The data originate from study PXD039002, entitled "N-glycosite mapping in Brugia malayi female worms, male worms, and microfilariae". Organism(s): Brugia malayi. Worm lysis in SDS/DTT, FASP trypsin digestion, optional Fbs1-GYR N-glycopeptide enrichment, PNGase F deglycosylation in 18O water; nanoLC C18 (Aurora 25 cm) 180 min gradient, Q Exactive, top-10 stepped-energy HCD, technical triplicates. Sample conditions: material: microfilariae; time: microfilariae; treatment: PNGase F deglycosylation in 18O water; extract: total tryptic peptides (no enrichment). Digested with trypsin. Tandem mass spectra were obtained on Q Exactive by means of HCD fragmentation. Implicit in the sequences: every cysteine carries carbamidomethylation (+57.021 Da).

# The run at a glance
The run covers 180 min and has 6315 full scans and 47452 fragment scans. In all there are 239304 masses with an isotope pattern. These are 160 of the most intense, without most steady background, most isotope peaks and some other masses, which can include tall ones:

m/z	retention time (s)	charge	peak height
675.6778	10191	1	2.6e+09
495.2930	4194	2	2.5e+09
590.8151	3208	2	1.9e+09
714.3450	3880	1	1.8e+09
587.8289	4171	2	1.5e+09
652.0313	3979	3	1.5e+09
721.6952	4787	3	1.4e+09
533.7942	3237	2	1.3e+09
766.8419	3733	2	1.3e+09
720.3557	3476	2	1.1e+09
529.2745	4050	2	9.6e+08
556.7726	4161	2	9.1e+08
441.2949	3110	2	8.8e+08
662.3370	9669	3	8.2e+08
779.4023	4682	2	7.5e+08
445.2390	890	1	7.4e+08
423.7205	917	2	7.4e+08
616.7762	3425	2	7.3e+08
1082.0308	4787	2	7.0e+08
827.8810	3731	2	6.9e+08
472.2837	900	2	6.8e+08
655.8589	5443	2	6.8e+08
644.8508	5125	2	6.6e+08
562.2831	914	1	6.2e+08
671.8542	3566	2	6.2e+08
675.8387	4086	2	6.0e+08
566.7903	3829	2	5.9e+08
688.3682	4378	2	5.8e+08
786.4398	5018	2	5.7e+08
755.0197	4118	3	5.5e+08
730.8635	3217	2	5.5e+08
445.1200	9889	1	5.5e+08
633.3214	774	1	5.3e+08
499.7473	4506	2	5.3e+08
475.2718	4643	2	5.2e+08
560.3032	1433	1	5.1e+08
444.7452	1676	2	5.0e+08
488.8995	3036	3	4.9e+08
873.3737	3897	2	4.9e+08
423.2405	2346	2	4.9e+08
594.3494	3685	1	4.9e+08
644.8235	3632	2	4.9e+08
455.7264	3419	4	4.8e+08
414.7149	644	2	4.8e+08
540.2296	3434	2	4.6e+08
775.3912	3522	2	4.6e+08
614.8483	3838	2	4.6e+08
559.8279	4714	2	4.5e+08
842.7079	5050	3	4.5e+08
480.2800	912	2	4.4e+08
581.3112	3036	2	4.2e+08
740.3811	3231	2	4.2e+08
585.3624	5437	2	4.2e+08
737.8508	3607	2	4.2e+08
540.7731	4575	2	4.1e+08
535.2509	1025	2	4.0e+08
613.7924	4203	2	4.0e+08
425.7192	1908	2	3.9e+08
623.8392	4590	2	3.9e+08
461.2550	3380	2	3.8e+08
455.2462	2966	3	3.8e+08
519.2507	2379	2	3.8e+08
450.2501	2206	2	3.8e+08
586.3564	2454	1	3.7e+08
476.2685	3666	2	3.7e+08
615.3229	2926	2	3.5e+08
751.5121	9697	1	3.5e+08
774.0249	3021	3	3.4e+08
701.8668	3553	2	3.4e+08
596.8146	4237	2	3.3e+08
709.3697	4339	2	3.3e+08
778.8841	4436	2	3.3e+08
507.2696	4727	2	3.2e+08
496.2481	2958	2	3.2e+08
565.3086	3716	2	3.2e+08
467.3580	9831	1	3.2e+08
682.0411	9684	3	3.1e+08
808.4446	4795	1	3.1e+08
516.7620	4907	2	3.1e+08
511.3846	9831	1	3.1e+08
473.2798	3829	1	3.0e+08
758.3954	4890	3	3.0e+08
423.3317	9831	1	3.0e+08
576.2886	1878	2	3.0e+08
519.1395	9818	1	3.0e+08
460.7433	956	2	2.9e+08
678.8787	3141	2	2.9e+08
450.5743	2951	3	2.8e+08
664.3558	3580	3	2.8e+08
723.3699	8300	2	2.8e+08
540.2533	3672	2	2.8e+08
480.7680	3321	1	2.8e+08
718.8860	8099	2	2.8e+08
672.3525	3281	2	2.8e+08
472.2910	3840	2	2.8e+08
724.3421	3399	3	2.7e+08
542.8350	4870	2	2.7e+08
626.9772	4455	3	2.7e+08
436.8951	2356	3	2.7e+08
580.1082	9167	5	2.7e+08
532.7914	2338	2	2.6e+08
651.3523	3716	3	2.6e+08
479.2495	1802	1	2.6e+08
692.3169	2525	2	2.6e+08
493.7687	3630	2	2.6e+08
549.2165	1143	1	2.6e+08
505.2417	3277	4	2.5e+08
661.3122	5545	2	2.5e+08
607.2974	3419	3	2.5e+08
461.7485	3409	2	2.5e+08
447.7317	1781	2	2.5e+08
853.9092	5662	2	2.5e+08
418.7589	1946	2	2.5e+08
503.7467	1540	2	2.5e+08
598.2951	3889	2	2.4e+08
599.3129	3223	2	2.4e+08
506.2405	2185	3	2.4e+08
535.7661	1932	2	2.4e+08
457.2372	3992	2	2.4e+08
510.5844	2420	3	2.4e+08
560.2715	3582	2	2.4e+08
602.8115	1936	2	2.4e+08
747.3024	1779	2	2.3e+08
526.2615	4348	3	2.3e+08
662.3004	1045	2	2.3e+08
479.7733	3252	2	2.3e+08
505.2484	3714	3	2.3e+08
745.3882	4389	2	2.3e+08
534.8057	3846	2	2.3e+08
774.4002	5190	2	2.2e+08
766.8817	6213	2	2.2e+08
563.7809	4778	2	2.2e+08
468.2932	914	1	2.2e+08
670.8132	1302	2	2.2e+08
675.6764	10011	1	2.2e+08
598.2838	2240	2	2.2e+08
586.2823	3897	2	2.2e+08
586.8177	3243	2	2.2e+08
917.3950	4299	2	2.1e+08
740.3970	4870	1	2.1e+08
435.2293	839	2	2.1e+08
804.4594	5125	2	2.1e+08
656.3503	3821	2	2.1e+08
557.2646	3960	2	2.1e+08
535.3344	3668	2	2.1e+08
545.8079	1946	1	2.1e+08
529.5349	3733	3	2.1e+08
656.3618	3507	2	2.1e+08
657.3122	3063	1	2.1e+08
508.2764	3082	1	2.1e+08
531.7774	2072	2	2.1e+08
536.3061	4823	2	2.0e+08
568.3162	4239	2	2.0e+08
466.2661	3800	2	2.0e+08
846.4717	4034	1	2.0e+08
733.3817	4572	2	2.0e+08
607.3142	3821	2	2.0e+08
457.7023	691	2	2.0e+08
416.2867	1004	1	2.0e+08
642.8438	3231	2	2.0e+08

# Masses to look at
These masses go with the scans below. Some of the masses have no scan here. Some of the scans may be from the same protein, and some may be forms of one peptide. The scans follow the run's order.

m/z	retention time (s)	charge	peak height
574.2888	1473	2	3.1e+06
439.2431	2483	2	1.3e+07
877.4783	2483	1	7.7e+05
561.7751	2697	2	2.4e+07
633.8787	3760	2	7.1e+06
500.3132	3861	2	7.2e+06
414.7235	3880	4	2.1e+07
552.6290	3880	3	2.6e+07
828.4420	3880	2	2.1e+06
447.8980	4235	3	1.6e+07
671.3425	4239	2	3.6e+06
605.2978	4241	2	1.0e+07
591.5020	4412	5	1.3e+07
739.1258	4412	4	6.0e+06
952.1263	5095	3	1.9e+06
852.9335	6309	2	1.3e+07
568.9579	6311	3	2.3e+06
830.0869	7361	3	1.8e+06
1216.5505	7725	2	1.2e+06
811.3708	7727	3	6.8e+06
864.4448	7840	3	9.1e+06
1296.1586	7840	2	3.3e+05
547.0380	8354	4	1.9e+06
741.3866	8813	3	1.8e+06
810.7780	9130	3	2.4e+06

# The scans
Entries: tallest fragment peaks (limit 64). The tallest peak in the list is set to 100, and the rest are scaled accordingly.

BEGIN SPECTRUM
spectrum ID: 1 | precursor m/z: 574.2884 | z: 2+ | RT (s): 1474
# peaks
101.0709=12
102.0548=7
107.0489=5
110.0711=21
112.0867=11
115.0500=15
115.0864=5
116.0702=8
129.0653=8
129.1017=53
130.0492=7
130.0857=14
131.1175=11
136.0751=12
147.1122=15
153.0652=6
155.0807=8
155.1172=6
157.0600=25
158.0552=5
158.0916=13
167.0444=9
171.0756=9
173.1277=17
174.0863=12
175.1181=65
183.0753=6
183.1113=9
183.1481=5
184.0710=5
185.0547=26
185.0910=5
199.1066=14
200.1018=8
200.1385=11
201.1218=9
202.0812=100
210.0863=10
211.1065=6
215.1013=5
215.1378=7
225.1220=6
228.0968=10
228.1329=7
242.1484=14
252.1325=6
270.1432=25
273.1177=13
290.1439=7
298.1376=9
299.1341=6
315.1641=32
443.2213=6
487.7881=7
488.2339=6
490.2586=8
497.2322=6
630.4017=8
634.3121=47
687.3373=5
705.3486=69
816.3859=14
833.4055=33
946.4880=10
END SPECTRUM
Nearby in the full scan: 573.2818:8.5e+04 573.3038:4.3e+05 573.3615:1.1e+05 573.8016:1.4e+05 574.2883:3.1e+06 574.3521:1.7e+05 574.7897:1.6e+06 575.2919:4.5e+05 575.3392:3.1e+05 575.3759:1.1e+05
Peak annotations: 101.0709 -> immonium Q, 112.0867 -> immonium R-NH3, 129.0653 -> internal AG, 158.0916 -> y1-NH3, 173.1277 -> internal TV-CO, 174.0863 -> a2, 175.1181 -> y1, 183.1113 -> internal TV-H2O, 184.0710 -> b2-H2O, 185.0547 -> b2-NH3, 200.1018 -> internal QA, 200.1385 -> internal NL-CO, 201.1218 -> internal TV, 202.0812 -> b2, 215.1013 -> internal VD, 228.1329 -> internal NL, 242.1484 -> internal LQ, 273.1177 -> y2-NH3, 290.1439 -> y2, 298.1376 -> b3-NH3, 315.1641 -> b3, 443.2213 -> b4, 490.2586 -> y4, 497.2322 -> b5-NH3, 634.3121 -> y6, 687.3373 -> y7-H2O, 705.3486 -> y7, 816.3859 -> y8-NH3, 833.4055 -> y8, 946.4880 -> y9
Hits:
1. SNLQAGSTVDR (99%)

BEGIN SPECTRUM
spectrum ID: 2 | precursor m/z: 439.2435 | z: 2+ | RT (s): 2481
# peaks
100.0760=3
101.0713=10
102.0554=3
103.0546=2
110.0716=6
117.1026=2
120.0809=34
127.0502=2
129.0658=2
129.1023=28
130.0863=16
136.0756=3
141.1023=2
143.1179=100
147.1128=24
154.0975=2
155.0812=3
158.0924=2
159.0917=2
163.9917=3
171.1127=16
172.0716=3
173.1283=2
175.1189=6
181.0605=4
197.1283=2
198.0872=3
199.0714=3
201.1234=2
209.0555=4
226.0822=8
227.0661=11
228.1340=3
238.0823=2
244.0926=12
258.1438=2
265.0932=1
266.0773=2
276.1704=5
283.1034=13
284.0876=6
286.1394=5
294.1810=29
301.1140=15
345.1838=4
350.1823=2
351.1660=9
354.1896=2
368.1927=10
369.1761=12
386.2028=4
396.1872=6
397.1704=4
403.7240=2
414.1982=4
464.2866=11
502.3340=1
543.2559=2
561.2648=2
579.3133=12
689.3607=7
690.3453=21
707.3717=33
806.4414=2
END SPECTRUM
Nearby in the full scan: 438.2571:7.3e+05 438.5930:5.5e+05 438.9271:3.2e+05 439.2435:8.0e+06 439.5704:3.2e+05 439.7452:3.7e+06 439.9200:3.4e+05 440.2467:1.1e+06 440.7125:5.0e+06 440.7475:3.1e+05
Peak annotations: 101.0713 -> immonium Q, 120.0809 -> immonium F, 129.1023 -> y1-H2O, 130.0863 -> y1-NH3, 143.1179 -> a2, 147.1128 -> y1, 171.1127 -> b2, 228.1340 -> internal VQ, 244.0926 -> internal QD, 276.1704 -> y2-H2O, 286.1394 -> internal DGI, 294.1810 -> y2, 301.1140 -> internal QDG, 345.1838 -> y6-H2O++, 354.1896 -> y6++, 386.2028 -> a4, 396.1872 -> b4-H2O, 397.1704 -> b4-NH3, 403.7240 -> y7++, 414.1982 -> b4, 464.2866 -> y4, 579.3133 -> y5, 689.3607 -> y6-H2O, 690.3453 -> y6-NH3, 707.3717 -> y6, 806.4414 -> y7
Hits:
1. AVQDGIFK (99%)

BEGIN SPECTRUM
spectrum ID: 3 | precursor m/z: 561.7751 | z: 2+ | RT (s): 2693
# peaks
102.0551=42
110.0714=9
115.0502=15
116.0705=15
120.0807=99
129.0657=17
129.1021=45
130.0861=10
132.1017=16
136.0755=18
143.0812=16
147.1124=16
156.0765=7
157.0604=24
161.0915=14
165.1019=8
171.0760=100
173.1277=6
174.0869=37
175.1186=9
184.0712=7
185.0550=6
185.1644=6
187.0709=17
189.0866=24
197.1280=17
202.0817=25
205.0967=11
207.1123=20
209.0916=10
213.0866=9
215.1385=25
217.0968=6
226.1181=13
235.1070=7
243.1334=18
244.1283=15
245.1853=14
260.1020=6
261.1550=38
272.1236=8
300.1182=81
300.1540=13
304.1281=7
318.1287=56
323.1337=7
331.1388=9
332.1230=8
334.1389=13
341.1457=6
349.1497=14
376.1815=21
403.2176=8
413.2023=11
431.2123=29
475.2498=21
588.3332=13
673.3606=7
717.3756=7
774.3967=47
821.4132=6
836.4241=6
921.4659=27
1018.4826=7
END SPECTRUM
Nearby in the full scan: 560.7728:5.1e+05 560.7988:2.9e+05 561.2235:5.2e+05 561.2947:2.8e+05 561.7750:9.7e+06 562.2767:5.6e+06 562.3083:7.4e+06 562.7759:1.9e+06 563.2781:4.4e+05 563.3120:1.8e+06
Peak annotations: 102.0551 -> immonium E, 120.0807 -> immonium F, 129.1021 -> y1-H2O, 130.0861 -> y1-NH3, 147.1124 -> y1, 174.0869 -> a2, 184.0712 -> b2-H2O, 185.0550 -> b2-NH3, 202.0817 -> b2, 244.1283 -> y2-NH3, 261.1550 -> y2, 300.1540 -> internal GEI, 331.1388 -> b3-H2O, 332.1230 -> b3-NH3, 334.1389 -> internal FGE, 349.1497 -> b3, 376.1815 -> y3, 475.2498 -> y4, 588.3332 -> y5, 717.3756 -> y6, 774.3967 -> y7, 921.4659 -> y8
Hits:
1. NSFGEIVDNK (99%)

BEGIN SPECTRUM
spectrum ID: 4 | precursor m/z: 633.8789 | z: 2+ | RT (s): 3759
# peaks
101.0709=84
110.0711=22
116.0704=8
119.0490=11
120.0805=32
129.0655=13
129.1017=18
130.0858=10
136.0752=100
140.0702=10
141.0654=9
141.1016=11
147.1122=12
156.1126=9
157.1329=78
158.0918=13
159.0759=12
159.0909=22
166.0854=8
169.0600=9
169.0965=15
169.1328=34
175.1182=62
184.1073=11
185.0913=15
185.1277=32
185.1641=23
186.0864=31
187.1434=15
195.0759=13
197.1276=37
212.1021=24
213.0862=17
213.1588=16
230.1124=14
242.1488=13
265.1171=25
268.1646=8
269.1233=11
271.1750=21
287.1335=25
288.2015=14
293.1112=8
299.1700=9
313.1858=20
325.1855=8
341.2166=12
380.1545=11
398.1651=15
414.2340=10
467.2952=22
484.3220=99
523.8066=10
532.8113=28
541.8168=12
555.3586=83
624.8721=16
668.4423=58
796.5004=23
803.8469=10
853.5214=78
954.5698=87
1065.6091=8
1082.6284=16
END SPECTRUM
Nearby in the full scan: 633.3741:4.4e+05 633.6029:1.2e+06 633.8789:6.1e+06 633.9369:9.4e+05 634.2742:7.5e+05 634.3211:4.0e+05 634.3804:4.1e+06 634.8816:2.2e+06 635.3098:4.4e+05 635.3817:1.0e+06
Peak annotations: 101.0709 -> immonium Q, 141.0654 -> internal TG-H2O, 141.1016 -> internal AP-CO, 157.1329 -> a2, 158.0918 -> y1-NH3, 159.0759 -> internal TG, 169.0965 -> internal AP, 169.1328 -> internal PV-CO, 175.1182 -> y1, 185.1277 -> b2, 185.1641 -> internal VL-CO, 186.0864 -> internal GQ, 197.1276 -> internal PV, 212.1021 -> internal QT-H2O, 213.1588 -> internal VL, 230.1124 -> internal QT, 242.1488 -> internal LQ, 268.1646 -> internal APV, 269.1233 -> internal QTG-H2O, 271.1750 -> y2-NH3, 287.1335 -> internal QTG, 288.2015 -> y2, 299.1700 -> internal GQL, 313.1858 -> b3, 414.2340 -> b4, 467.2952 -> y4-NH3, 484.3220 -> y4, 532.8113 -> y10-H2O++, 541.8168 -> y10++, 555.3586 -> y5, 624.8721 -> precursor-H2O++, 668.4423 -> y6, 796.5004 -> y7, 853.5214 -> y8, 954.5698 -> y9, 1065.6091 -> y10-NH3, 1082.6284 -> y10
Hits:
1. ALQTGQLAPVLR (99%)

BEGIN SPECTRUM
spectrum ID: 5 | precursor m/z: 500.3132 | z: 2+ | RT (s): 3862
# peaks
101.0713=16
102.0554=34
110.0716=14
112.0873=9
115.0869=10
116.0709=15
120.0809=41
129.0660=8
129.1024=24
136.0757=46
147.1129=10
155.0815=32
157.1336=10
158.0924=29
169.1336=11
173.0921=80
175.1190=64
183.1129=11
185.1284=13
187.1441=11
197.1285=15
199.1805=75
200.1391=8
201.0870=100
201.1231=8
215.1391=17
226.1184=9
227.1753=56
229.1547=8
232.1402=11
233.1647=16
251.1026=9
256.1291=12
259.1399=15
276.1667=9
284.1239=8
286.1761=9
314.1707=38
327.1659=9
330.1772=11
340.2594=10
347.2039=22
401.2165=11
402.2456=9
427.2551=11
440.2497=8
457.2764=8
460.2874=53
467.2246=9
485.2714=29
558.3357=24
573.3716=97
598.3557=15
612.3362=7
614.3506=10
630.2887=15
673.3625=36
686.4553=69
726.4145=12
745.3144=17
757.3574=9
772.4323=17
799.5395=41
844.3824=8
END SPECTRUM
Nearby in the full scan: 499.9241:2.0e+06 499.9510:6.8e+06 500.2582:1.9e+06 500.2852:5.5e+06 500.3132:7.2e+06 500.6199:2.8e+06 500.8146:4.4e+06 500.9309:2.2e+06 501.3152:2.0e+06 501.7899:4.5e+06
Peak annotations: 102.0554 -> immonium E, 112.0873 -> immonium R-NH3, 157.1336 -> internal LA-CO, 158.0924 -> y1-NH3, 173.0921 -> a2, 175.1190 -> y1, 185.1284 -> internal LA, 199.1805 -> internal II-CO, 201.0870 -> b2, 227.1753 -> internal II, 259.1399 -> y2-NH3, 276.1667 -> y2, 286.1761 -> a3, 314.1707 -> b3, 330.1772 -> y3-NH3, 340.2594 -> internal III, 347.2039 -> y3, 427.2551 -> b4, 460.2874 -> y4, 573.3716 -> y5, 686.4553 -> y6, 799.5395 -> y7
Hits:
1. AEIIILATR (99%)

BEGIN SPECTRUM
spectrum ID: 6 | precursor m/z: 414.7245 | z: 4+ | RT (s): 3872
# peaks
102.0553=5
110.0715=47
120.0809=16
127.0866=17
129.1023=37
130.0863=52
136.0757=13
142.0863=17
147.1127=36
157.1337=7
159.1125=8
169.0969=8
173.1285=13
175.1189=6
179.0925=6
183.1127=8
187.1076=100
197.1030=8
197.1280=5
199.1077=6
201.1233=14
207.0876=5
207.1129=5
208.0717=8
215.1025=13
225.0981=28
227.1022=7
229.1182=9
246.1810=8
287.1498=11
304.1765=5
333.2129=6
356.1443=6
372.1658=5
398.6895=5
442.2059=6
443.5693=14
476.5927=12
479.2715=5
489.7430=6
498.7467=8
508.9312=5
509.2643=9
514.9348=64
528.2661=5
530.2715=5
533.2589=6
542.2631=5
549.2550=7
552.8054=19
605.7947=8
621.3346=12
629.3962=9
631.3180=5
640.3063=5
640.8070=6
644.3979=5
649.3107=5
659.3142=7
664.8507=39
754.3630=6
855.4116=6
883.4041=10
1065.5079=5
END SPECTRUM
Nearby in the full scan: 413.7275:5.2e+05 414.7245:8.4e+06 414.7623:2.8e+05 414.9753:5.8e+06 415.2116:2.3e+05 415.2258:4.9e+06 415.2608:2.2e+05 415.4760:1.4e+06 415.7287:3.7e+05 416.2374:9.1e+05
Peak annotations: 102.0553 -> immonium E, 110.0715 -> immonium H, 120.0809 -> immonium F, 129.1023 -> y1-H2O, 130.0863 -> y1-NH3, 147.1127 -> y1, 159.1125 -> internal VS-CO, 169.0969 -> internal VS-H2O, 187.1076 -> internal VS, 197.1030 -> internal SH-CO, 199.1077 -> internal PE-CO, 201.1233 -> a2, 207.0876 -> internal SH-H2O, 215.1025 -> internal DV, 225.0981 -> internal SH, 227.1022 -> internal PE, 229.1182 -> b2, 246.1810 -> y2, 304.1765 -> internal FR, 333.2129 -> y3, 356.1443 -> internal PEE, 372.1658 -> internal SHF, 443.5693 -> y11+++, 476.5927 -> y12+++, 479.2715 -> y8++, 514.9348 -> y13+++, 528.2661 -> internal SHFR, 530.2715 -> internal FRPE, 552.8054 -> y9++, 605.7947 -> b10++, 621.3346 -> y10++, 664.8507 -> y11++
Hits:
1. LDVSHFRPEELSVK (99%)

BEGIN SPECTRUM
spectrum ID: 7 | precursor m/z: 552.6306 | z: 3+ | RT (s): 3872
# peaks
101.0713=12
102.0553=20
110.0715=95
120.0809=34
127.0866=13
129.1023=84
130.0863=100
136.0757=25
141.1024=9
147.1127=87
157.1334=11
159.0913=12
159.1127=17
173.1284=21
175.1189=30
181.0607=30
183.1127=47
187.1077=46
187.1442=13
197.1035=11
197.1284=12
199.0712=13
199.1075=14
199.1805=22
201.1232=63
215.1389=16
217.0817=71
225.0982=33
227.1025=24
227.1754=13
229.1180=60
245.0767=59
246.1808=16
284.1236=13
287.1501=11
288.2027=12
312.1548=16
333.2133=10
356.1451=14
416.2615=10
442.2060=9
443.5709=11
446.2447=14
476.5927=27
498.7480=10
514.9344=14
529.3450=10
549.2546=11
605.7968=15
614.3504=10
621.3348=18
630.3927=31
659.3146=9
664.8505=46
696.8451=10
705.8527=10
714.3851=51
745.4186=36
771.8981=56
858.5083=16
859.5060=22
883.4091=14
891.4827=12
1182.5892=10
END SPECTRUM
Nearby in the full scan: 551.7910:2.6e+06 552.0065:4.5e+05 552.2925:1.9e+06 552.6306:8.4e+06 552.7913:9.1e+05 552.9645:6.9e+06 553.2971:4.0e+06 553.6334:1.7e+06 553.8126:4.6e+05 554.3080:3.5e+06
The same neutral mass as scan 6, at another charge and at about the same time. Shared peaks include that scan's y1, y2, y3, y10++, y11++, y11+++, y12+++ and y13+++.
Peak annotations: 102.0553 -> immonium E, 110.0715 -> immonium H, 120.0809 -> immonium F, 129.1023 -> y1-H2O, 130.0863 -> y1-NH3, 147.1127 -> y1, 159.1127 -> internal VS-CO, 187.1077 -> internal VS, 197.1035 -> internal SH-CO, 199.1075 -> internal PE-CO, 201.1232 -> a2, 215.1389 -> y4-NH3++, 225.0982 -> internal SH, 227.1025 -> internal PE, 229.1180 -> b2, 246.1808 -> y2, 333.2133 -> y3, 356.1451 -> internal PEE, 443.5709 -> y11+++, 476.5927 -> y12+++, 514.9344 -> y13+++, 605.7968 -> b10++, 621.3348 -> y10++, 664.8505 -> y11++, 696.8451 -> b12-H2O++, 705.8527 -> b12++, 714.3851 -> y12++, 771.8981 -> y13++
Hits:
1. LDVSHFRPEELSVK (99%)

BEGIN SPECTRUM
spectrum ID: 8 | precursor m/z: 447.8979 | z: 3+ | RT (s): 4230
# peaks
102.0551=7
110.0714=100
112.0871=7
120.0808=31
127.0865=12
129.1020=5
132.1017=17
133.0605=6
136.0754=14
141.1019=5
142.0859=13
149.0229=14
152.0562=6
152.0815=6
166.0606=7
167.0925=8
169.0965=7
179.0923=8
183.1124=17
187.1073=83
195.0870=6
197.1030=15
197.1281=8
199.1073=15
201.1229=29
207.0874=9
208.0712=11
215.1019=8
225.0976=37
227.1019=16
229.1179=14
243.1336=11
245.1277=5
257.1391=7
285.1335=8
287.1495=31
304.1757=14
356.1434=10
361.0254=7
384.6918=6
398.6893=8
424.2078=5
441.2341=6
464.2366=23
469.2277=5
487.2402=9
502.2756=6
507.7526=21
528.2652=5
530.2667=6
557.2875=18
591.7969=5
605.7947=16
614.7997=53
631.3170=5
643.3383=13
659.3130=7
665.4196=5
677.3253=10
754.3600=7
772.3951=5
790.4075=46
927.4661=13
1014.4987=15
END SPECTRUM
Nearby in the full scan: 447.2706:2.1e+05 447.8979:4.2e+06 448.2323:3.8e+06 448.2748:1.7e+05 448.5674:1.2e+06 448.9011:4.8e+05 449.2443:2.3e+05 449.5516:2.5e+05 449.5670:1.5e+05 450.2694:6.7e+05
Relative to scan 6, this peptide measures about 314.20 Da lighter. Recurring here: that scan's b2 and b10++. Shifted by that mass, divided by the ion's charge: scan 6's y10++ to 464.2366 (y7++ here), y11++ to 507.7526 (y8++ here).
Peak annotations: 102.0551 -> immonium E, 110.0714 -> immonium H, 112.0871 -> immonium R-NH3, 120.0808 -> immonium F, 132.1017 -> y1, 169.0965 -> internal VS-H2O, 187.1073 -> internal VS, 197.1030 -> internal SH-CO, 199.1073 -> internal PE-CO, 201.1229 -> a2, 207.0874 -> internal SH-H2O, 215.1019 -> internal DV, 225.0976 -> internal SH, 227.1019 -> internal PE, 229.1179 -> b2, 243.1336 -> y2-H2O, 257.1391 -> internal HF-CO, 285.1335 -> internal HF, 304.1757 -> internal FR, 356.1434 -> internal PEE, 441.2341 -> internal HFR, 464.2366 -> y7++, 469.2277 -> y4-H2O, 487.2402 -> y4, 507.7526 -> y8++, 528.2652 -> internal SHFR, 530.2667 -> internal FRPE, 557.2875 -> y9++, 605.7947 -> b10++, 614.7997 -> y10++, 643.3383 -> y5, 772.3951 -> y6-H2O, 790.4075 -> y6, 927.4661 -> y7, 1014.4987 -> y8
Hits:
1. LDVSHFRPEEL (99%)

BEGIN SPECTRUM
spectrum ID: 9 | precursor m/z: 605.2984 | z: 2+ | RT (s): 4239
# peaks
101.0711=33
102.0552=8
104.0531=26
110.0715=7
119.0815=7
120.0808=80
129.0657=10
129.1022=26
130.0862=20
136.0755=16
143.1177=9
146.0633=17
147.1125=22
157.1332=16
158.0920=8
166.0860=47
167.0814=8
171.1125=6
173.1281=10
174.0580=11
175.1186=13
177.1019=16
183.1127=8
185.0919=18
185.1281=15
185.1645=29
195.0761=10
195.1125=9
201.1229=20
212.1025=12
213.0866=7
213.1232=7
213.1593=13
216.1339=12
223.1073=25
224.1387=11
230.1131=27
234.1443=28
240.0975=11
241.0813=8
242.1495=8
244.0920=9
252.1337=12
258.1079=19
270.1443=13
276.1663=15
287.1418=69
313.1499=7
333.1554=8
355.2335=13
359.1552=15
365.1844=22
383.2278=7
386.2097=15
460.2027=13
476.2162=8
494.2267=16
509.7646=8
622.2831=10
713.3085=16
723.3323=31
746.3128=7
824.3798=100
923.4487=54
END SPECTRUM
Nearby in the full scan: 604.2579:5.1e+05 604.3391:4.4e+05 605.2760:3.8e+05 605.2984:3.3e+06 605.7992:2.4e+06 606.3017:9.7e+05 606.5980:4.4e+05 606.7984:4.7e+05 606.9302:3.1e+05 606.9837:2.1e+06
Peak annotations: 101.0711 -> immonium Q, 102.0552 -> immonium E, 104.0531 -> immonium M, 129.1022 -> y1-H2O, 130.0862 -> y1-NH3, 146.0633 -> a1, 147.1125 -> y1, 174.0580 -> b1, 216.1339 -> y2-H2O, 234.1443 -> y2, 287.1418 -> b2, 359.1552 -> internal TQE, 365.1844 -> y3, 386.2097 -> b3, 460.2027 -> internal TTQE, 476.2162 -> y4-H2O, 494.2267 -> y4, 509.7646 -> y9-H2O++, 622.2831 -> y5, 723.3323 -> y6, 824.3798 -> y7, 923.4487 -> y8
Hits:
1. (+42.01)-MIVTTQEMSK (99%)

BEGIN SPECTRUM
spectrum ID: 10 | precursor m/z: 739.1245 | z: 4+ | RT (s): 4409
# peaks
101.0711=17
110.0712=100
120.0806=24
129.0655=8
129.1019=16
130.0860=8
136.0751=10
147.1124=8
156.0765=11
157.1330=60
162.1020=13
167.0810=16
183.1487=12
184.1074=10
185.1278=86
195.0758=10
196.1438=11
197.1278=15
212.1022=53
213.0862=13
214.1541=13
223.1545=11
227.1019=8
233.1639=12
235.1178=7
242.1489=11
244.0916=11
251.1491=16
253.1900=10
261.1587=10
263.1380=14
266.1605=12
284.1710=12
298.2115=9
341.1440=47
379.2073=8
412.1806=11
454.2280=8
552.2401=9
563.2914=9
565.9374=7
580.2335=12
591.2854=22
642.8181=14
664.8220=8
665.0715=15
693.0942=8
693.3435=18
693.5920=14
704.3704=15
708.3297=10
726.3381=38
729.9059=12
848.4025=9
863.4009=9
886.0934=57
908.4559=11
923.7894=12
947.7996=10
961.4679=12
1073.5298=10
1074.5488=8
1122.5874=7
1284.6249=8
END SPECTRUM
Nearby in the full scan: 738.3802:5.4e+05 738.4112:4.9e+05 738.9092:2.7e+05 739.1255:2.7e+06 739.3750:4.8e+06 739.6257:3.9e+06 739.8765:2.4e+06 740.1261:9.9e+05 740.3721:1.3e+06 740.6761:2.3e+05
Peak annotations: 101.0711 -> immonium Q, 110.0712 -> immonium H, 129.1019 -> y1-H2O, 130.0860 -> y1-NH3, 147.1124 -> y1, 157.1330 -> a2, 184.1074 -> internal PN-CO, 185.1278 -> b2, 212.1022 -> internal PN, 213.0862 -> internal PD, 214.1541 -> internal QI-CO, 223.1545 -> internal IH-CO, 227.1019 -> internal EP, 235.1178 -> internal HP, 242.1489 -> internal QI, 244.0916 -> internal DQ, 251.1491 -> internal IH, 266.1605 -> y2-H2O, 284.1710 -> y2, 298.2115 -> b3, 341.1440 -> internal PDQ, 379.2073 -> internal QIH, 412.1806 -> internal PNEA, 454.2280 -> internal LPDQ, 565.9374 -> y15+++, 580.2335 -> internal PESEH, 591.2854 -> internal PDQIH, 642.8181 -> y11++, 664.8220 -> y23++++, 665.0715 -> y23++++ isotope, 693.0942 -> y24++++, 693.3435 -> y24++++ isotope, 693.5920 -> y24++++ 2nd isotope, 704.3704 -> internal PDQIHI, 708.3297 -> y6-H2O, 726.3381 -> y6, 848.4025 -> y15++, 863.4009 -> y7, 886.0934 -> y23+++, 923.7894 -> y24+++, 1073.5298 -> y9, 1284.6249 -> y11
Hits:
1. IALPDQIHIQEPNEAPNPLHPESEHK (90%)

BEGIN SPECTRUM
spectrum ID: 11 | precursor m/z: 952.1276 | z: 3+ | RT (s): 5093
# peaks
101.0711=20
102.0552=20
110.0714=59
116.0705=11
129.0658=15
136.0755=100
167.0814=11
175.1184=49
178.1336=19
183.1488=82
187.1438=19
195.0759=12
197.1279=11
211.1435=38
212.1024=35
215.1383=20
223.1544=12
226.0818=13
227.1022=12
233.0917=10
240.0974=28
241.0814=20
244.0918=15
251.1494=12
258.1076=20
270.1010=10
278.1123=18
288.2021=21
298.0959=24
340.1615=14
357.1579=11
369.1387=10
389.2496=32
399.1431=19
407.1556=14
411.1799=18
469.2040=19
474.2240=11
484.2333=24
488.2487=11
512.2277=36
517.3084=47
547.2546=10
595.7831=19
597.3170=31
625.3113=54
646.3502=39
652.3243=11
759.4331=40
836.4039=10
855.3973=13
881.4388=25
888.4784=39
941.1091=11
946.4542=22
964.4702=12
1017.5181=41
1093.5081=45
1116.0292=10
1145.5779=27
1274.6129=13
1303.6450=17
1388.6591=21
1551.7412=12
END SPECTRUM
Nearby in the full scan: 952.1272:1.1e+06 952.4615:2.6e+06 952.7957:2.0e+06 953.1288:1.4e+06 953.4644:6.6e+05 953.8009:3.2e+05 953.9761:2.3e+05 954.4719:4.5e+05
Peak annotations: 101.0711 -> immonium Q, 102.0552 -> immonium E, 110.0714 -> immonium H, 136.0755 -> immonium Y, 175.1184 -> y1, 183.1488 -> internal LP-CO, 187.1438 -> a2, 197.1279 -> b2-H2O, 211.1435 -> internal LP, 212.1024 -> internal PN, 215.1383 -> b2, 223.1544 -> internal HL-CO, 226.0818 -> internal NE-H2O, 227.1022 -> internal EP, 240.0974 -> internal QE-H2O, 244.0918 -> internal NE, 251.1494 -> internal HL, 258.1076 -> internal QE, 270.1010 -> internal CH-CO, 278.1123 -> internal YN, 288.2021 -> y2, 298.0959 -> internal CH, 340.1615 -> internal PNQ, 357.1579 -> b3-H2O, 389.2496 -> y3, 399.1431 -> internal TCH, 407.1556 -> internal YNE, 411.1799 -> internal CHL, 469.2040 -> internal PNQE, 474.2240 -> b8-NH3++, 484.2333 -> a4, 488.2487 -> internal PIYN, 512.2277 -> b4, 517.3084 -> y4, 547.2546 -> b9++, 595.7831 -> b10++, 597.3170 -> a5, 625.3113 -> b5, 646.3502 -> y5, 652.3243 -> b11++, 759.4331 -> y6, 836.4039 -> b7, 855.3973 -> b14++, 881.4388 -> y14++, 888.4784 -> y7, 946.4542 -> precursor-NH3+++, 964.4702 -> b8, 1017.5181 -> y8, 1093.5081 -> b9, 1145.5779 -> y9, 1274.6129 -> y10, 1303.6450 -> b11, 1388.6591 -> y11
Hits:
1. LTCHLPNQEPIYNEQEELEQTLR (99%)

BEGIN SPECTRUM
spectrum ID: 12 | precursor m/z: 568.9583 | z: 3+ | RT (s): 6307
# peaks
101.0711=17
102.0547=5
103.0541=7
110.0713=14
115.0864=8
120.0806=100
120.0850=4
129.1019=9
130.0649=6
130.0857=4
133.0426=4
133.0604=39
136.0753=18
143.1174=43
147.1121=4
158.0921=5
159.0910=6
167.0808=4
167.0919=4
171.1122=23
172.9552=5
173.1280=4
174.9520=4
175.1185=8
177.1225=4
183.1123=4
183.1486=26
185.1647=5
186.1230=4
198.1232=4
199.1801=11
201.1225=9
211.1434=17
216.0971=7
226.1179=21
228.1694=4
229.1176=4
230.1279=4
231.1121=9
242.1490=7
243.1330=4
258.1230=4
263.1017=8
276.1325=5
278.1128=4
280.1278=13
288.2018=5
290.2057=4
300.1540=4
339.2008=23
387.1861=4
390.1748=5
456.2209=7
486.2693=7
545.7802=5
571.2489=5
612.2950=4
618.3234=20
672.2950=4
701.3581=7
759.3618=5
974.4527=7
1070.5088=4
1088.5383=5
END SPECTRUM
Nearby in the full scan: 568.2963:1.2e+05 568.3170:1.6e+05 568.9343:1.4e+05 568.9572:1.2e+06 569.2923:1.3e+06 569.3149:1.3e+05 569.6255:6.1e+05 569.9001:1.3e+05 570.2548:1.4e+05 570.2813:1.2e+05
Peak annotations: 101.0711 -> immonium Q, 102.0547 -> immonium E, 120.0806 -> immonium F, 133.0604 -> y1, 143.1174 -> a2, 171.1122 -> b2, 183.1486 -> internal IP-CO, 198.1232 -> internal PQ-CO, 201.1225 -> internal VE-CO, 211.1434 -> internal IP, 216.0971 -> internal TN, 226.1179 -> internal PQ, 229.1176 -> internal VE, 242.1490 -> internal IQ, 263.1017 -> y2-NH3, 276.1325 -> internal QF, 280.1278 -> y2, 300.1540 -> b3, 339.2008 -> internal PIQ, 387.1861 -> b4, 390.1748 -> y3-H2O, 486.2693 -> internal PIQF, 612.2950 -> b6, 618.3234 -> y5, 701.3581 -> internal PQFTNI, 759.3618 -> b7, 974.4527 -> b9, 1070.5088 -> b10-NH3
Hits:
1. AVESPQFTNIPIQFN (99%)

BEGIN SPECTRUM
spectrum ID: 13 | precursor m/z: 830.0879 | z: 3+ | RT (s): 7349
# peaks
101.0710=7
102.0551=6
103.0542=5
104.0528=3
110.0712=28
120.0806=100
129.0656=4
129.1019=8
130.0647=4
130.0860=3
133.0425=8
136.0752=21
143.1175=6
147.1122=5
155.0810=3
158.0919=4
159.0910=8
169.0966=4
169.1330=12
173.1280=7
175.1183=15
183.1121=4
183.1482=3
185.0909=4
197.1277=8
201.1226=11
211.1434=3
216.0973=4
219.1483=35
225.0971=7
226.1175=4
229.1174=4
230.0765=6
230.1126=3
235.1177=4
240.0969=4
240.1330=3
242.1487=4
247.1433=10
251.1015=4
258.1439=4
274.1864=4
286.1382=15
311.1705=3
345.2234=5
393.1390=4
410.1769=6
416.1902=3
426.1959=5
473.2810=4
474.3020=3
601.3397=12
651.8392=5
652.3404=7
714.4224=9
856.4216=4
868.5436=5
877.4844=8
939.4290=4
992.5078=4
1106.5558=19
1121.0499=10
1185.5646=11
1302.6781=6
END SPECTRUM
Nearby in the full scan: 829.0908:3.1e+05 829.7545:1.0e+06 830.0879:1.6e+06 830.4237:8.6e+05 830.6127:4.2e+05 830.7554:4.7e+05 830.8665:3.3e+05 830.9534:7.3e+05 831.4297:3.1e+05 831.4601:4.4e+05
Peak annotations: 101.0710 -> immonium Q, 104.0528 -> immonium M, 110.0712 -> immonium H, 120.0806 -> immonium F, 136.0752 -> immonium Y, 158.0919 -> y1-NH3, 169.1330 -> internal PV-CO, 175.1183 -> y1, 197.1277 -> internal PV, 219.1483 -> a2, 225.0971 -> internal HS, 226.1175 -> internal QP, 230.0765 -> internal ND, 242.1487 -> internal IQ, 247.1433 -> b2, 274.1864 -> y2, 286.1382 -> internal DGL, 311.1705 -> internal PVN, 345.2234 -> y3, 393.1390 -> internal NDY, 410.1769 -> internal HSGQ, 426.1959 -> internal PVND, 473.2810 -> y4, 601.3397 -> y5, 651.8392 -> y11++, 652.3404 -> y11++ isotope, 714.4224 -> y6, 856.4216 -> y15++, 877.4844 -> y7, 992.5078 -> y8, 1106.5558 -> y9, 1121.0499 -> y20++, 1185.5646 -> b11, 1302.6781 -> y11
Hits:
1. FVDGLMIHSGQPVNDYIQQAVR via the M+1 peak (99%)

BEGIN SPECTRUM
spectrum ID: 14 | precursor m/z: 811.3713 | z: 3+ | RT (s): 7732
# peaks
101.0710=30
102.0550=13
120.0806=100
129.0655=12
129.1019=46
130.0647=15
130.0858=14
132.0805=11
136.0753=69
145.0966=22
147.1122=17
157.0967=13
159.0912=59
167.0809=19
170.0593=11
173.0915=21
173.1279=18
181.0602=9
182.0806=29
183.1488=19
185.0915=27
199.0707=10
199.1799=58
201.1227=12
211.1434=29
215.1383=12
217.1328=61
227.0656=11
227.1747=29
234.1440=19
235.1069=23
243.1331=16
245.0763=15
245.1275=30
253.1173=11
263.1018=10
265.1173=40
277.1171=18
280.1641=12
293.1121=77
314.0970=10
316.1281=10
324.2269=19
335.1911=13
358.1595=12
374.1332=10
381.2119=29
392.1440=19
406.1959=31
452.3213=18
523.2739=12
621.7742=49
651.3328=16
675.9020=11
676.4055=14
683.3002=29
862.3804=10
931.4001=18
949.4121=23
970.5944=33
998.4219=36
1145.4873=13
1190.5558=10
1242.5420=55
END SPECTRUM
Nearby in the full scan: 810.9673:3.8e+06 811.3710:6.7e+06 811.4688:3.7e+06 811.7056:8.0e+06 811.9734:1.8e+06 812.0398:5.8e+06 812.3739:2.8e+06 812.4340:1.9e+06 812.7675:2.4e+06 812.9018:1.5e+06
Peak annotations: 101.0710 -> immonium Q, 102.0550 -> immonium E, 120.0806 -> immonium F, 129.1019 -> y1-H2O, 130.0858 -> y1-NH3, 147.1122 -> y1, 159.0912 -> immonium W, 199.1799 -> a2, 227.1747 -> b2, 234.1440 -> y2, 335.1911 -> y3, 358.1595 -> internal LED, 374.1332 -> internal EDF-H2O, 392.1440 -> internal EDF, 523.2739 -> y5, 621.7742 -> y10++, 683.3002 -> y6, 862.3804 -> b7, 931.4001 -> b8-H2O, 949.4121 -> b8, 998.4219 -> y8, 1145.4873 -> y9, 1190.5558 -> b10, 1242.5420 -> y10
Hits:
1. LLEDFEDSLQPFWECSTTSK (99%)

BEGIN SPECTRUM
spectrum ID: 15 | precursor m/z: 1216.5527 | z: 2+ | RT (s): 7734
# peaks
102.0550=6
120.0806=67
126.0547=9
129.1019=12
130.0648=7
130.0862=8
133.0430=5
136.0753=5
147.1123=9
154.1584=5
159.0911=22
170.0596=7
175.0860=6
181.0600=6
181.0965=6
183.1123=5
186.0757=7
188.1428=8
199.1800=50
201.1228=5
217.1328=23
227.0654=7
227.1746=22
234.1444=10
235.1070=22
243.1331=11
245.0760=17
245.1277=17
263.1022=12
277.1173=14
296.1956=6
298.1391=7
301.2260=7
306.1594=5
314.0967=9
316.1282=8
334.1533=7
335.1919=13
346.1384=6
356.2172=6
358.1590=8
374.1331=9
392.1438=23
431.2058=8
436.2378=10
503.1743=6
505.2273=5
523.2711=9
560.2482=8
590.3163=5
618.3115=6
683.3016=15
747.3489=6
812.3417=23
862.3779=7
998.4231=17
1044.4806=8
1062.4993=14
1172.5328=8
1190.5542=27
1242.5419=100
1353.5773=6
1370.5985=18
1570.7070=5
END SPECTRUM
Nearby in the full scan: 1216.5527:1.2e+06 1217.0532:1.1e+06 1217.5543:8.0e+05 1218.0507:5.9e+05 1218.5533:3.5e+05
The same neutral mass as scan 14, in a different charge state and at about the same time. The peaks in common include scan 14's b10, y1, y2, y3, y5, y6, y8 and y10.
Peak annotations: 102.0550 -> immonium E, 120.0806 -> immonium F, 129.1019 -> y1-H2O, 130.0862 -> y1-NH3, 133.0430 -> immonium C(cam), 147.1123 -> y1, 159.0911 -> immonium W, 183.1123 -> internal SL-H2O, 199.1800 -> a2, 201.1228 -> internal SL, 217.1328 -> internal PF-CO, 227.0654 -> internal ED-H2O, 227.1746 -> b2, 234.1444 -> y2, 235.1070 -> internal DF-CO, 243.1331 -> internal LE, 245.0760 -> internal ED, 245.1277 -> internal PF, 263.1022 -> internal DF, 277.1173 -> internal FE, 306.1594 -> internal FW-CO, 316.1282 -> internal WE, 334.1533 -> internal FW, 335.1919 -> y3, 356.2172 -> b3, 358.1590 -> internal LED, 374.1331 -> internal EDF-H2O, 392.1438 -> internal EDF, 431.2058 -> internal PFW, 436.2378 -> y4, 505.2273 -> internal LEDF, 523.2711 -> y5, 560.2482 -> internal PFWE, 590.3163 -> a5, 618.3115 -> b5, 683.3016 -> y6, 747.3489 -> b6, 812.3417 -> y7, 862.3779 -> b7, 998.4231 -> y8, 1044.4806 -> b9-H2O, 1062.4993 -> b9, 1172.5328 -> b10-H2O, 1190.5542 -> b10, 1242.5419 -> y10, 1353.5773 -> y11-NH3, 1370.5985 -> y11, 1570.7070 -> y13
Hits:
1. LLEDFEDSLQPFWECSTTSK (99%)

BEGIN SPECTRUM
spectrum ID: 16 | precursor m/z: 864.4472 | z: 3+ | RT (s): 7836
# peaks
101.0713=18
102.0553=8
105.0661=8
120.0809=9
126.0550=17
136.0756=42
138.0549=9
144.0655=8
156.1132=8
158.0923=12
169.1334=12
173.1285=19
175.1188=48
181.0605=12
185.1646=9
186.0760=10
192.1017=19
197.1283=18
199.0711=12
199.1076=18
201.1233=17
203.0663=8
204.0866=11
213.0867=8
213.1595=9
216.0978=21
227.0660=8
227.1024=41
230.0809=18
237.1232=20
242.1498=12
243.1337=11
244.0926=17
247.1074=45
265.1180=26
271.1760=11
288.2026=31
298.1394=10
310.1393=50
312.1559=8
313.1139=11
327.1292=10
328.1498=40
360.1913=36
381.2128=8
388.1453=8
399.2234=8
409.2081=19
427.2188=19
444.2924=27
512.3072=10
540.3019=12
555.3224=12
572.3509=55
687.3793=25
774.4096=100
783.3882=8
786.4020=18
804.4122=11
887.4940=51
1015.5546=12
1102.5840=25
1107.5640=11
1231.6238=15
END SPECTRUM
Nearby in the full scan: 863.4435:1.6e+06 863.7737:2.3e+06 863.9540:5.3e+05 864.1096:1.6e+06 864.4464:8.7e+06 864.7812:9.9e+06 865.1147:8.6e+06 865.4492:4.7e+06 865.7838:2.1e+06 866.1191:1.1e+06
Peak annotations: 101.0713 -> immonium Q, 102.0553 -> immonium E, 136.0756 -> immonium Y, 158.0923 -> y1-NH3, 173.1285 -> internal TV-CO, 175.1188 -> y1, 185.1646 -> internal VL-CO, 199.1076 -> internal PE-CO, 201.1233 -> internal TV, 203.0663 -> internal DS, 213.1595 -> internal VL, 216.0978 -> internal SQ, 227.1024 -> internal PE, 237.1232 -> a2, 242.1498 -> internal LQ, 243.1337 -> internal LE, 244.0926 -> internal QD, 247.1074 -> b2-H2O, 265.1180 -> b2, 271.1760 -> y2-NH3, 288.2026 -> y2, 310.1393 -> internal PET-H2O, 328.1498 -> internal PET, 360.1913 -> b3-H2O, 388.1453 -> internal SDQG, 427.2188 -> internal PETV, 444.2924 -> y4, 540.3019 -> internal PETVL, 555.3224 -> y5-NH3, 572.3509 -> y5, 687.3793 -> y6, 774.4096 -> y7, 786.4020 -> b7-H2O, 804.4122 -> b7, 887.4940 -> y8, 1015.5546 -> y9, 1102.5840 -> y10, 1107.5640 -> y20++, 1231.6238 -> y11
Hits:
1. YTIPETVLQDSLESQLSDQGVLR (99%)

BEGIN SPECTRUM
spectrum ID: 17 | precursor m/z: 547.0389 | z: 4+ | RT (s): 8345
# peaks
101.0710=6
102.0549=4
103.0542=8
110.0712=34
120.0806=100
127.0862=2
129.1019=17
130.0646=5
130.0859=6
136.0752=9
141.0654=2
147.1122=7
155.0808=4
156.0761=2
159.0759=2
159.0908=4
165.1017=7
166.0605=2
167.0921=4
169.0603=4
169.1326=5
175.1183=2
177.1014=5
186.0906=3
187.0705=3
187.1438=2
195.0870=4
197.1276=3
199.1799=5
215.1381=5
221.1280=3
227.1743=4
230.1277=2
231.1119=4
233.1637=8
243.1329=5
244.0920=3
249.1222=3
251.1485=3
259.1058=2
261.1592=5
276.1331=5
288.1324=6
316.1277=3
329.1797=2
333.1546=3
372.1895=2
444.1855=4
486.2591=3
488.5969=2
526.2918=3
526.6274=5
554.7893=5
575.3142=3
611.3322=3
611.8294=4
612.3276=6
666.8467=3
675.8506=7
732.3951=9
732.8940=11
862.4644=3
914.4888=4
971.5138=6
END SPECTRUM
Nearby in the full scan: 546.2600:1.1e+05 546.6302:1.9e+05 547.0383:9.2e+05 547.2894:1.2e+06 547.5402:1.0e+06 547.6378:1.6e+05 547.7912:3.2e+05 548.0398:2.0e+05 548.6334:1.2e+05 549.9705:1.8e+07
Peak annotations: 101.0710 -> immonium Q, 102.0549 -> a1, 110.0712 -> immonium H, 120.0806 -> immonium F, 127.0862 -> internal GP-CO, 129.1019 -> y1-H2O, 130.0859 -> y1-NH3, 147.1122 -> y1, 155.0808 -> internal GP, 159.0759 -> a2, 167.0921 -> internal HG-CO, 169.0603 -> b2-H2O, 169.1326 -> internal PV-CO, 187.0705 -> b2, 195.0870 -> internal HG, 197.1276 -> internal PV, 199.1799 -> internal LL-CO, 215.1381 -> internal LE-CO, 227.1743 -> internal LL, 233.1637 -> internal FL-CO, 243.1329 -> internal LE, 244.0920 -> internal DQ, 251.1485 -> internal IH, 261.1592 -> internal FL, 276.1331 -> internal FQ, 316.1277 -> b3-H2O, 329.1797 -> y3-NH3, 333.1546 -> internal GFQ, 444.1855 -> b4-H2O, 486.2591 -> y9++, 488.5969 -> y13+++, 526.2918 -> y14+++, 526.6274 -> y14+++ isotope, 554.7893 -> y10++, 575.3142 -> y15+++, 611.3322 -> y11++, 611.8294 -> y11++ isotope, 666.8467 -> y12-H2O++, 675.8506 -> y12++, 732.3951 -> y13++, 732.8940 -> y13++ isotope, 862.4644 -> y15++, 914.4888 -> y8, 971.5138 -> y9
Hits:
1. EGFQFLLEIHGPVKEDQAK (99%)

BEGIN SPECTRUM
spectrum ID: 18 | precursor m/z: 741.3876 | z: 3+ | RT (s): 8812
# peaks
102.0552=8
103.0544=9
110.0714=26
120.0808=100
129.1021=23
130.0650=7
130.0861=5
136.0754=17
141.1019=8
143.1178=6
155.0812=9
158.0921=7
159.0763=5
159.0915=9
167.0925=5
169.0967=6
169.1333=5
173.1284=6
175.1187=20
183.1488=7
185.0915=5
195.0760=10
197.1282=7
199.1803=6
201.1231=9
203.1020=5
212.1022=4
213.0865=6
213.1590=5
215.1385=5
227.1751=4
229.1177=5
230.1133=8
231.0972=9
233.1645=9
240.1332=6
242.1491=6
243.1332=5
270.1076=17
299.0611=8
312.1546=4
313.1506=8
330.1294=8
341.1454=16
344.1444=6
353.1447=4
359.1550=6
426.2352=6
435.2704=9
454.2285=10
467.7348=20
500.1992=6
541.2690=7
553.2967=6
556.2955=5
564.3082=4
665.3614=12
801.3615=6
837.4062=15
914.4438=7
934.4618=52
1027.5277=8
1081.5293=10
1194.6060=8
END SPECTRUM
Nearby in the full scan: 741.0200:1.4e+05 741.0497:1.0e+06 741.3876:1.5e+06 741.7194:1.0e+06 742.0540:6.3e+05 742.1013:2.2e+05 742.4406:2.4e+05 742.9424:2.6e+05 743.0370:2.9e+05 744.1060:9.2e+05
Peak annotations: 102.0552 -> a1, 120.0808 -> immonium F, 155.0812 -> internal PG, 158.0921 -> y1-NH3, 159.0763 -> internal TG, 175.1187 -> y1, 199.1803 -> internal LI-CO, 201.1231 -> internal DL-CO, 203.1020 -> a2, 212.1022 -> internal TGA-H2O, 213.0865 -> b2-H2O, 213.1590 -> internal IV, 227.1751 -> internal LI, 229.1177 -> internal DL, 230.1133 -> internal TGA, 231.0972 -> b2, 242.1491 -> internal GAI, 270.1076 -> b3-H2O, 330.1294 -> internal VDD, 341.1454 -> b4-H2O, 344.1444 -> internal DDL, 359.1550 -> b4, 435.2704 -> y3, 454.2285 -> b5-H2O, 467.7348 -> y8++, 500.1992 -> internal PGDTE, 541.2690 -> y9++, 553.2967 -> b6-H2O, 564.3082 -> y4, 665.3614 -> y5, 801.3615 -> b8, 837.4062 -> y7, 914.4438 -> b9, 934.4618 -> y8, 1027.5277 -> b10, 1081.5293 -> y9, 1194.6060 -> y10
Hits:
1. ETGAIVDDLIIFPGDTEFLR via the M+1 peak (99%)

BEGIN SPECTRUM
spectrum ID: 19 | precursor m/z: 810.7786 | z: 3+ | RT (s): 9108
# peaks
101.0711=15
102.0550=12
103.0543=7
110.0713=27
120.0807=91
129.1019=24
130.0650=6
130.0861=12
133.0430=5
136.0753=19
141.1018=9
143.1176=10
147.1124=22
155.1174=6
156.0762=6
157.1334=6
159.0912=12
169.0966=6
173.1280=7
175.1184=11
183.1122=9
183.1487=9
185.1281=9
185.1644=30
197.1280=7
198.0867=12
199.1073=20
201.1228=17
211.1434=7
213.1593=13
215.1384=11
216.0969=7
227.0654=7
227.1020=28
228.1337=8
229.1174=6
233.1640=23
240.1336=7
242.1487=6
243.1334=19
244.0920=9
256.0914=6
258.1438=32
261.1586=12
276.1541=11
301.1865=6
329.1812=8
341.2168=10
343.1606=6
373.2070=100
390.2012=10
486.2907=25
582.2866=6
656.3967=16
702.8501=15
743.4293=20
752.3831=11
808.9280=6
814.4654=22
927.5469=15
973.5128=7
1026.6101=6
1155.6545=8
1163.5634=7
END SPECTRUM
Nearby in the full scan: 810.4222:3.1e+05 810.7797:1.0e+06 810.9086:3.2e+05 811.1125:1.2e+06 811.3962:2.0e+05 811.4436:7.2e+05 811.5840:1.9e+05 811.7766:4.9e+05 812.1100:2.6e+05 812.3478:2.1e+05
Peak annotations: 101.0711 -> immonium Q, 102.0550 -> immonium E, 120.0807 -> immonium F, 129.1019 -> y1-H2O, 130.0861 -> y1-NH3, 147.1124 -> y1, 157.1334 -> internal IA-CO, 183.1487 -> internal LP-CO, 185.1281 -> internal IA, 185.1644 -> a2, 198.0867 -> internal TN-H2O, 199.1073 -> internal PE-CO, 201.1228 -> internal EV-CO, 211.1434 -> internal LP, 213.1593 -> b2, 215.1384 -> internal LE-CO, 216.0969 -> internal TN, 227.1020 -> internal PE, 228.1337 -> internal VQ, 229.1174 -> internal EV, 233.1640 -> internal FL-CO, 243.1334 -> internal LE, 244.0920 -> internal QD, 258.1438 -> y2-H2O, 261.1586 -> internal FL, 276.1541 -> y2, 329.1812 -> internal IASG, 341.2168 -> b3, 343.1606 -> internal VQD, 373.2070 -> y3, 390.2012 -> internal FLE, 486.2907 -> y4, 656.3967 -> y6, 743.4293 -> y7, 814.4654 -> y8, 927.5469 -> y9, 1026.6101 -> y10, 1155.6545 -> y11
Hits:
1. IVQDSATNSVFLEVIASGLLPEK (99%)

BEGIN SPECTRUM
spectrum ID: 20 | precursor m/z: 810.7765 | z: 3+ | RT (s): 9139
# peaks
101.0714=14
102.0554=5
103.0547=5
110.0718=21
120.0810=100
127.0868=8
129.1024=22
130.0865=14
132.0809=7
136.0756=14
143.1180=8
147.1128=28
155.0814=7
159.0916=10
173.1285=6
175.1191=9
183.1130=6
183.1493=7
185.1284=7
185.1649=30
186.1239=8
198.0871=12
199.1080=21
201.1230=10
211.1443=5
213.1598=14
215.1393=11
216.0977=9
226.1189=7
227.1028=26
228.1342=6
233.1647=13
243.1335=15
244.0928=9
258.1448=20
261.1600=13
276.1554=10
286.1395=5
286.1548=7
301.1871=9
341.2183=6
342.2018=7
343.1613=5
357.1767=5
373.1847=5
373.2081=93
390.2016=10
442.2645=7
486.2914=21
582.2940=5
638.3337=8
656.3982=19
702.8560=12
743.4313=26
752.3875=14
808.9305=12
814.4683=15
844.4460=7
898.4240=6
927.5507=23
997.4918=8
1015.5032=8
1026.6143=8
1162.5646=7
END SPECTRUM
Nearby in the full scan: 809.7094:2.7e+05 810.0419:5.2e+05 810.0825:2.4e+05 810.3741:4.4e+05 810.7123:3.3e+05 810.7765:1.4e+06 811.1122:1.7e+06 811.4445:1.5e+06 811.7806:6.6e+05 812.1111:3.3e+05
Same precursor as scan 19. Recurring here: scan 19's y2, y3, y4, y6, y7, y8, y9 and y10.
Peak annotations: 101.0714 -> immonium Q, 102.0554 -> immonium E, 120.0810 -> immonium F, 129.1024 -> y1-H2O, 130.0865 -> y1-NH3, 147.1128 -> y1, 183.1493 -> internal LP-CO, 185.1284 -> internal IA, 185.1649 -> a2, 198.0871 -> internal TN-H2O, 199.1080 -> internal PE-CO, 211.1443 -> internal LP, 213.1598 -> b2, 215.1393 -> internal LE-CO, 216.0977 -> internal TN, 227.1028 -> internal PE, 228.1342 -> internal VQ, 233.1647 -> internal FL-CO, 243.1335 -> internal LE, 244.0928 -> internal QD, 258.1448 -> y2-H2O, 261.1600 -> internal FL, 276.1554 -> y2, 341.2183 -> b3, 342.2018 -> internal LEV, 343.1613 -> internal VQD, 373.2081 -> y3, 390.2016 -> internal FLE, 486.2914 -> y4, 656.3982 -> y6, 743.4313 -> y7, 814.4683 -> y8, 898.4240 -> b9-H2O, 927.5507 -> y9, 997.4918 -> b10-H2O, 1015.5032 -> b10, 1026.6143 -> y10, 1162.5646 -> b11
Hits:
1. IVQDSATNSVFLEVIASGLLPEK (99%)

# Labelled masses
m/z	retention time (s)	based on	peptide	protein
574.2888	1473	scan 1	SNLQAGSTVDR	Bma-rpn-13
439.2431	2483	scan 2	AVQDGIFK	bma-rps-3
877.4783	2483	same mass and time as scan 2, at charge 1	AVQDGIFK	bma-rps-3
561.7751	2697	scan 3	NSFGEIVDNK	Bm6045, isoform b (A0A1P6C8F6)
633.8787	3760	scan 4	ALQTGQLAPVLR	Bma-rpn-13
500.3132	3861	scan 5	AEIIILATR	bma-rps-3
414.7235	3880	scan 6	LDVSHFRPEELSVK	Bm6045, isoform b (A0A1P6C8F6)
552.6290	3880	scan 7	LDVSHFRPEELSVK	Bm6045, isoform b (A0A1P6C8F6)
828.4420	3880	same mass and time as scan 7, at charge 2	LDVSHFRPEELSVK	Bm6045, isoform b (A0A1P6C8F6)
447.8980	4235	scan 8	LDVSHFRPEEL	Bm6045, isoform b (A0A1P6C8F6)
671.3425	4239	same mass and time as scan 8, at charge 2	LDVSHFRPEEL	Bm6045, isoform b (A0A1P6C8F6)
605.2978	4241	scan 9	(+42.01)-MIVTTQEMSK	bma-rps-3
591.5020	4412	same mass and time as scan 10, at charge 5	IALPDQIHIQEPNEAPNPLHPESEHK	bma-rps-3
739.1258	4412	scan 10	IALPDQIHIQEPNEAPNPLHPESEHK	bma-rps-3
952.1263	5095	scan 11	LTCHLPNQEPIYNEQEELEQTLR	Bma-rpn-13
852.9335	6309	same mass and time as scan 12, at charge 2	AVESPQFTNIPIQFN	Bm6045, isoform b (A0A1P6C8F6)
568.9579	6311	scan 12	AVESPQFTNIPIQFN	Bm6045, isoform b (A0A1P6C8F6)
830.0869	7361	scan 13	FVDGLMIHSGQPVNDYIQQAVR via the M+1 peak	bma-rps-3
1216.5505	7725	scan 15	LLEDFEDSLQPFWECSTTSK	Bm6045, isoform b (A0A1P6C8F6)
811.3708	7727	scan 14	LLEDFEDSLQPFWECSTTSK	Bm6045, isoform b (A0A1P6C8F6)
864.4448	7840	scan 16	YTIPETVLQDSLESQLSDQGVLR	Bm6045, isoform b (A0A1P6C8F6)
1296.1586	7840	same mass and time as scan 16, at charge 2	YTIPETVLQDSLESQLSDQGVLR	Bm6045, isoform b (A0A1P6C8F6)
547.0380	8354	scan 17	EGFQFLLEIHGPVKEDQAK	Bm5067, isoform b (A0A1I9G323)
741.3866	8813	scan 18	ETGAIVDDLIIFPGDTEFLR via the M+1 peak	Bma-rpn-13
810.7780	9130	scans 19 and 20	IVQDSATNSVFLEVIASGLLPEK	Bm5067, isoform b (A0A1I9G323)

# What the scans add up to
- Scans 1, 4, 11 and 18: 4 peptides of Proteasomal ubiquitin receptor ADRM1 homolog (Bma-rpn-13, A0A4E9F6B4). These scans cover residues 26-36, 66-85, 292-314 and 328-339 of its 414 residues.
- Scans 2, 5, 9, 10 and 13: 5 peptides of 40S ribosomal protein S3 (bma-rps-3, A0A0J9XU21). These scans cover residues 1-10, 14-21, 49-57, 155-176 and 205-230 of its 250 residues.
- Scans 3, 6, 7, 8, 12, 14, 15 and 16: 6 peptides of Bm6045, isoform b (Bm6591, A0A1P6C8F6). These scans cover residues 30-59, 66-79, 109-131 and 138-152 of its 158 residues.
- Scans 17, 19 and 20: 2 peptides of Bm5067, isoform b (Bm5067, A0A1I9G323). These scans cover residues 30-52 and 178-196 of its 217 residues.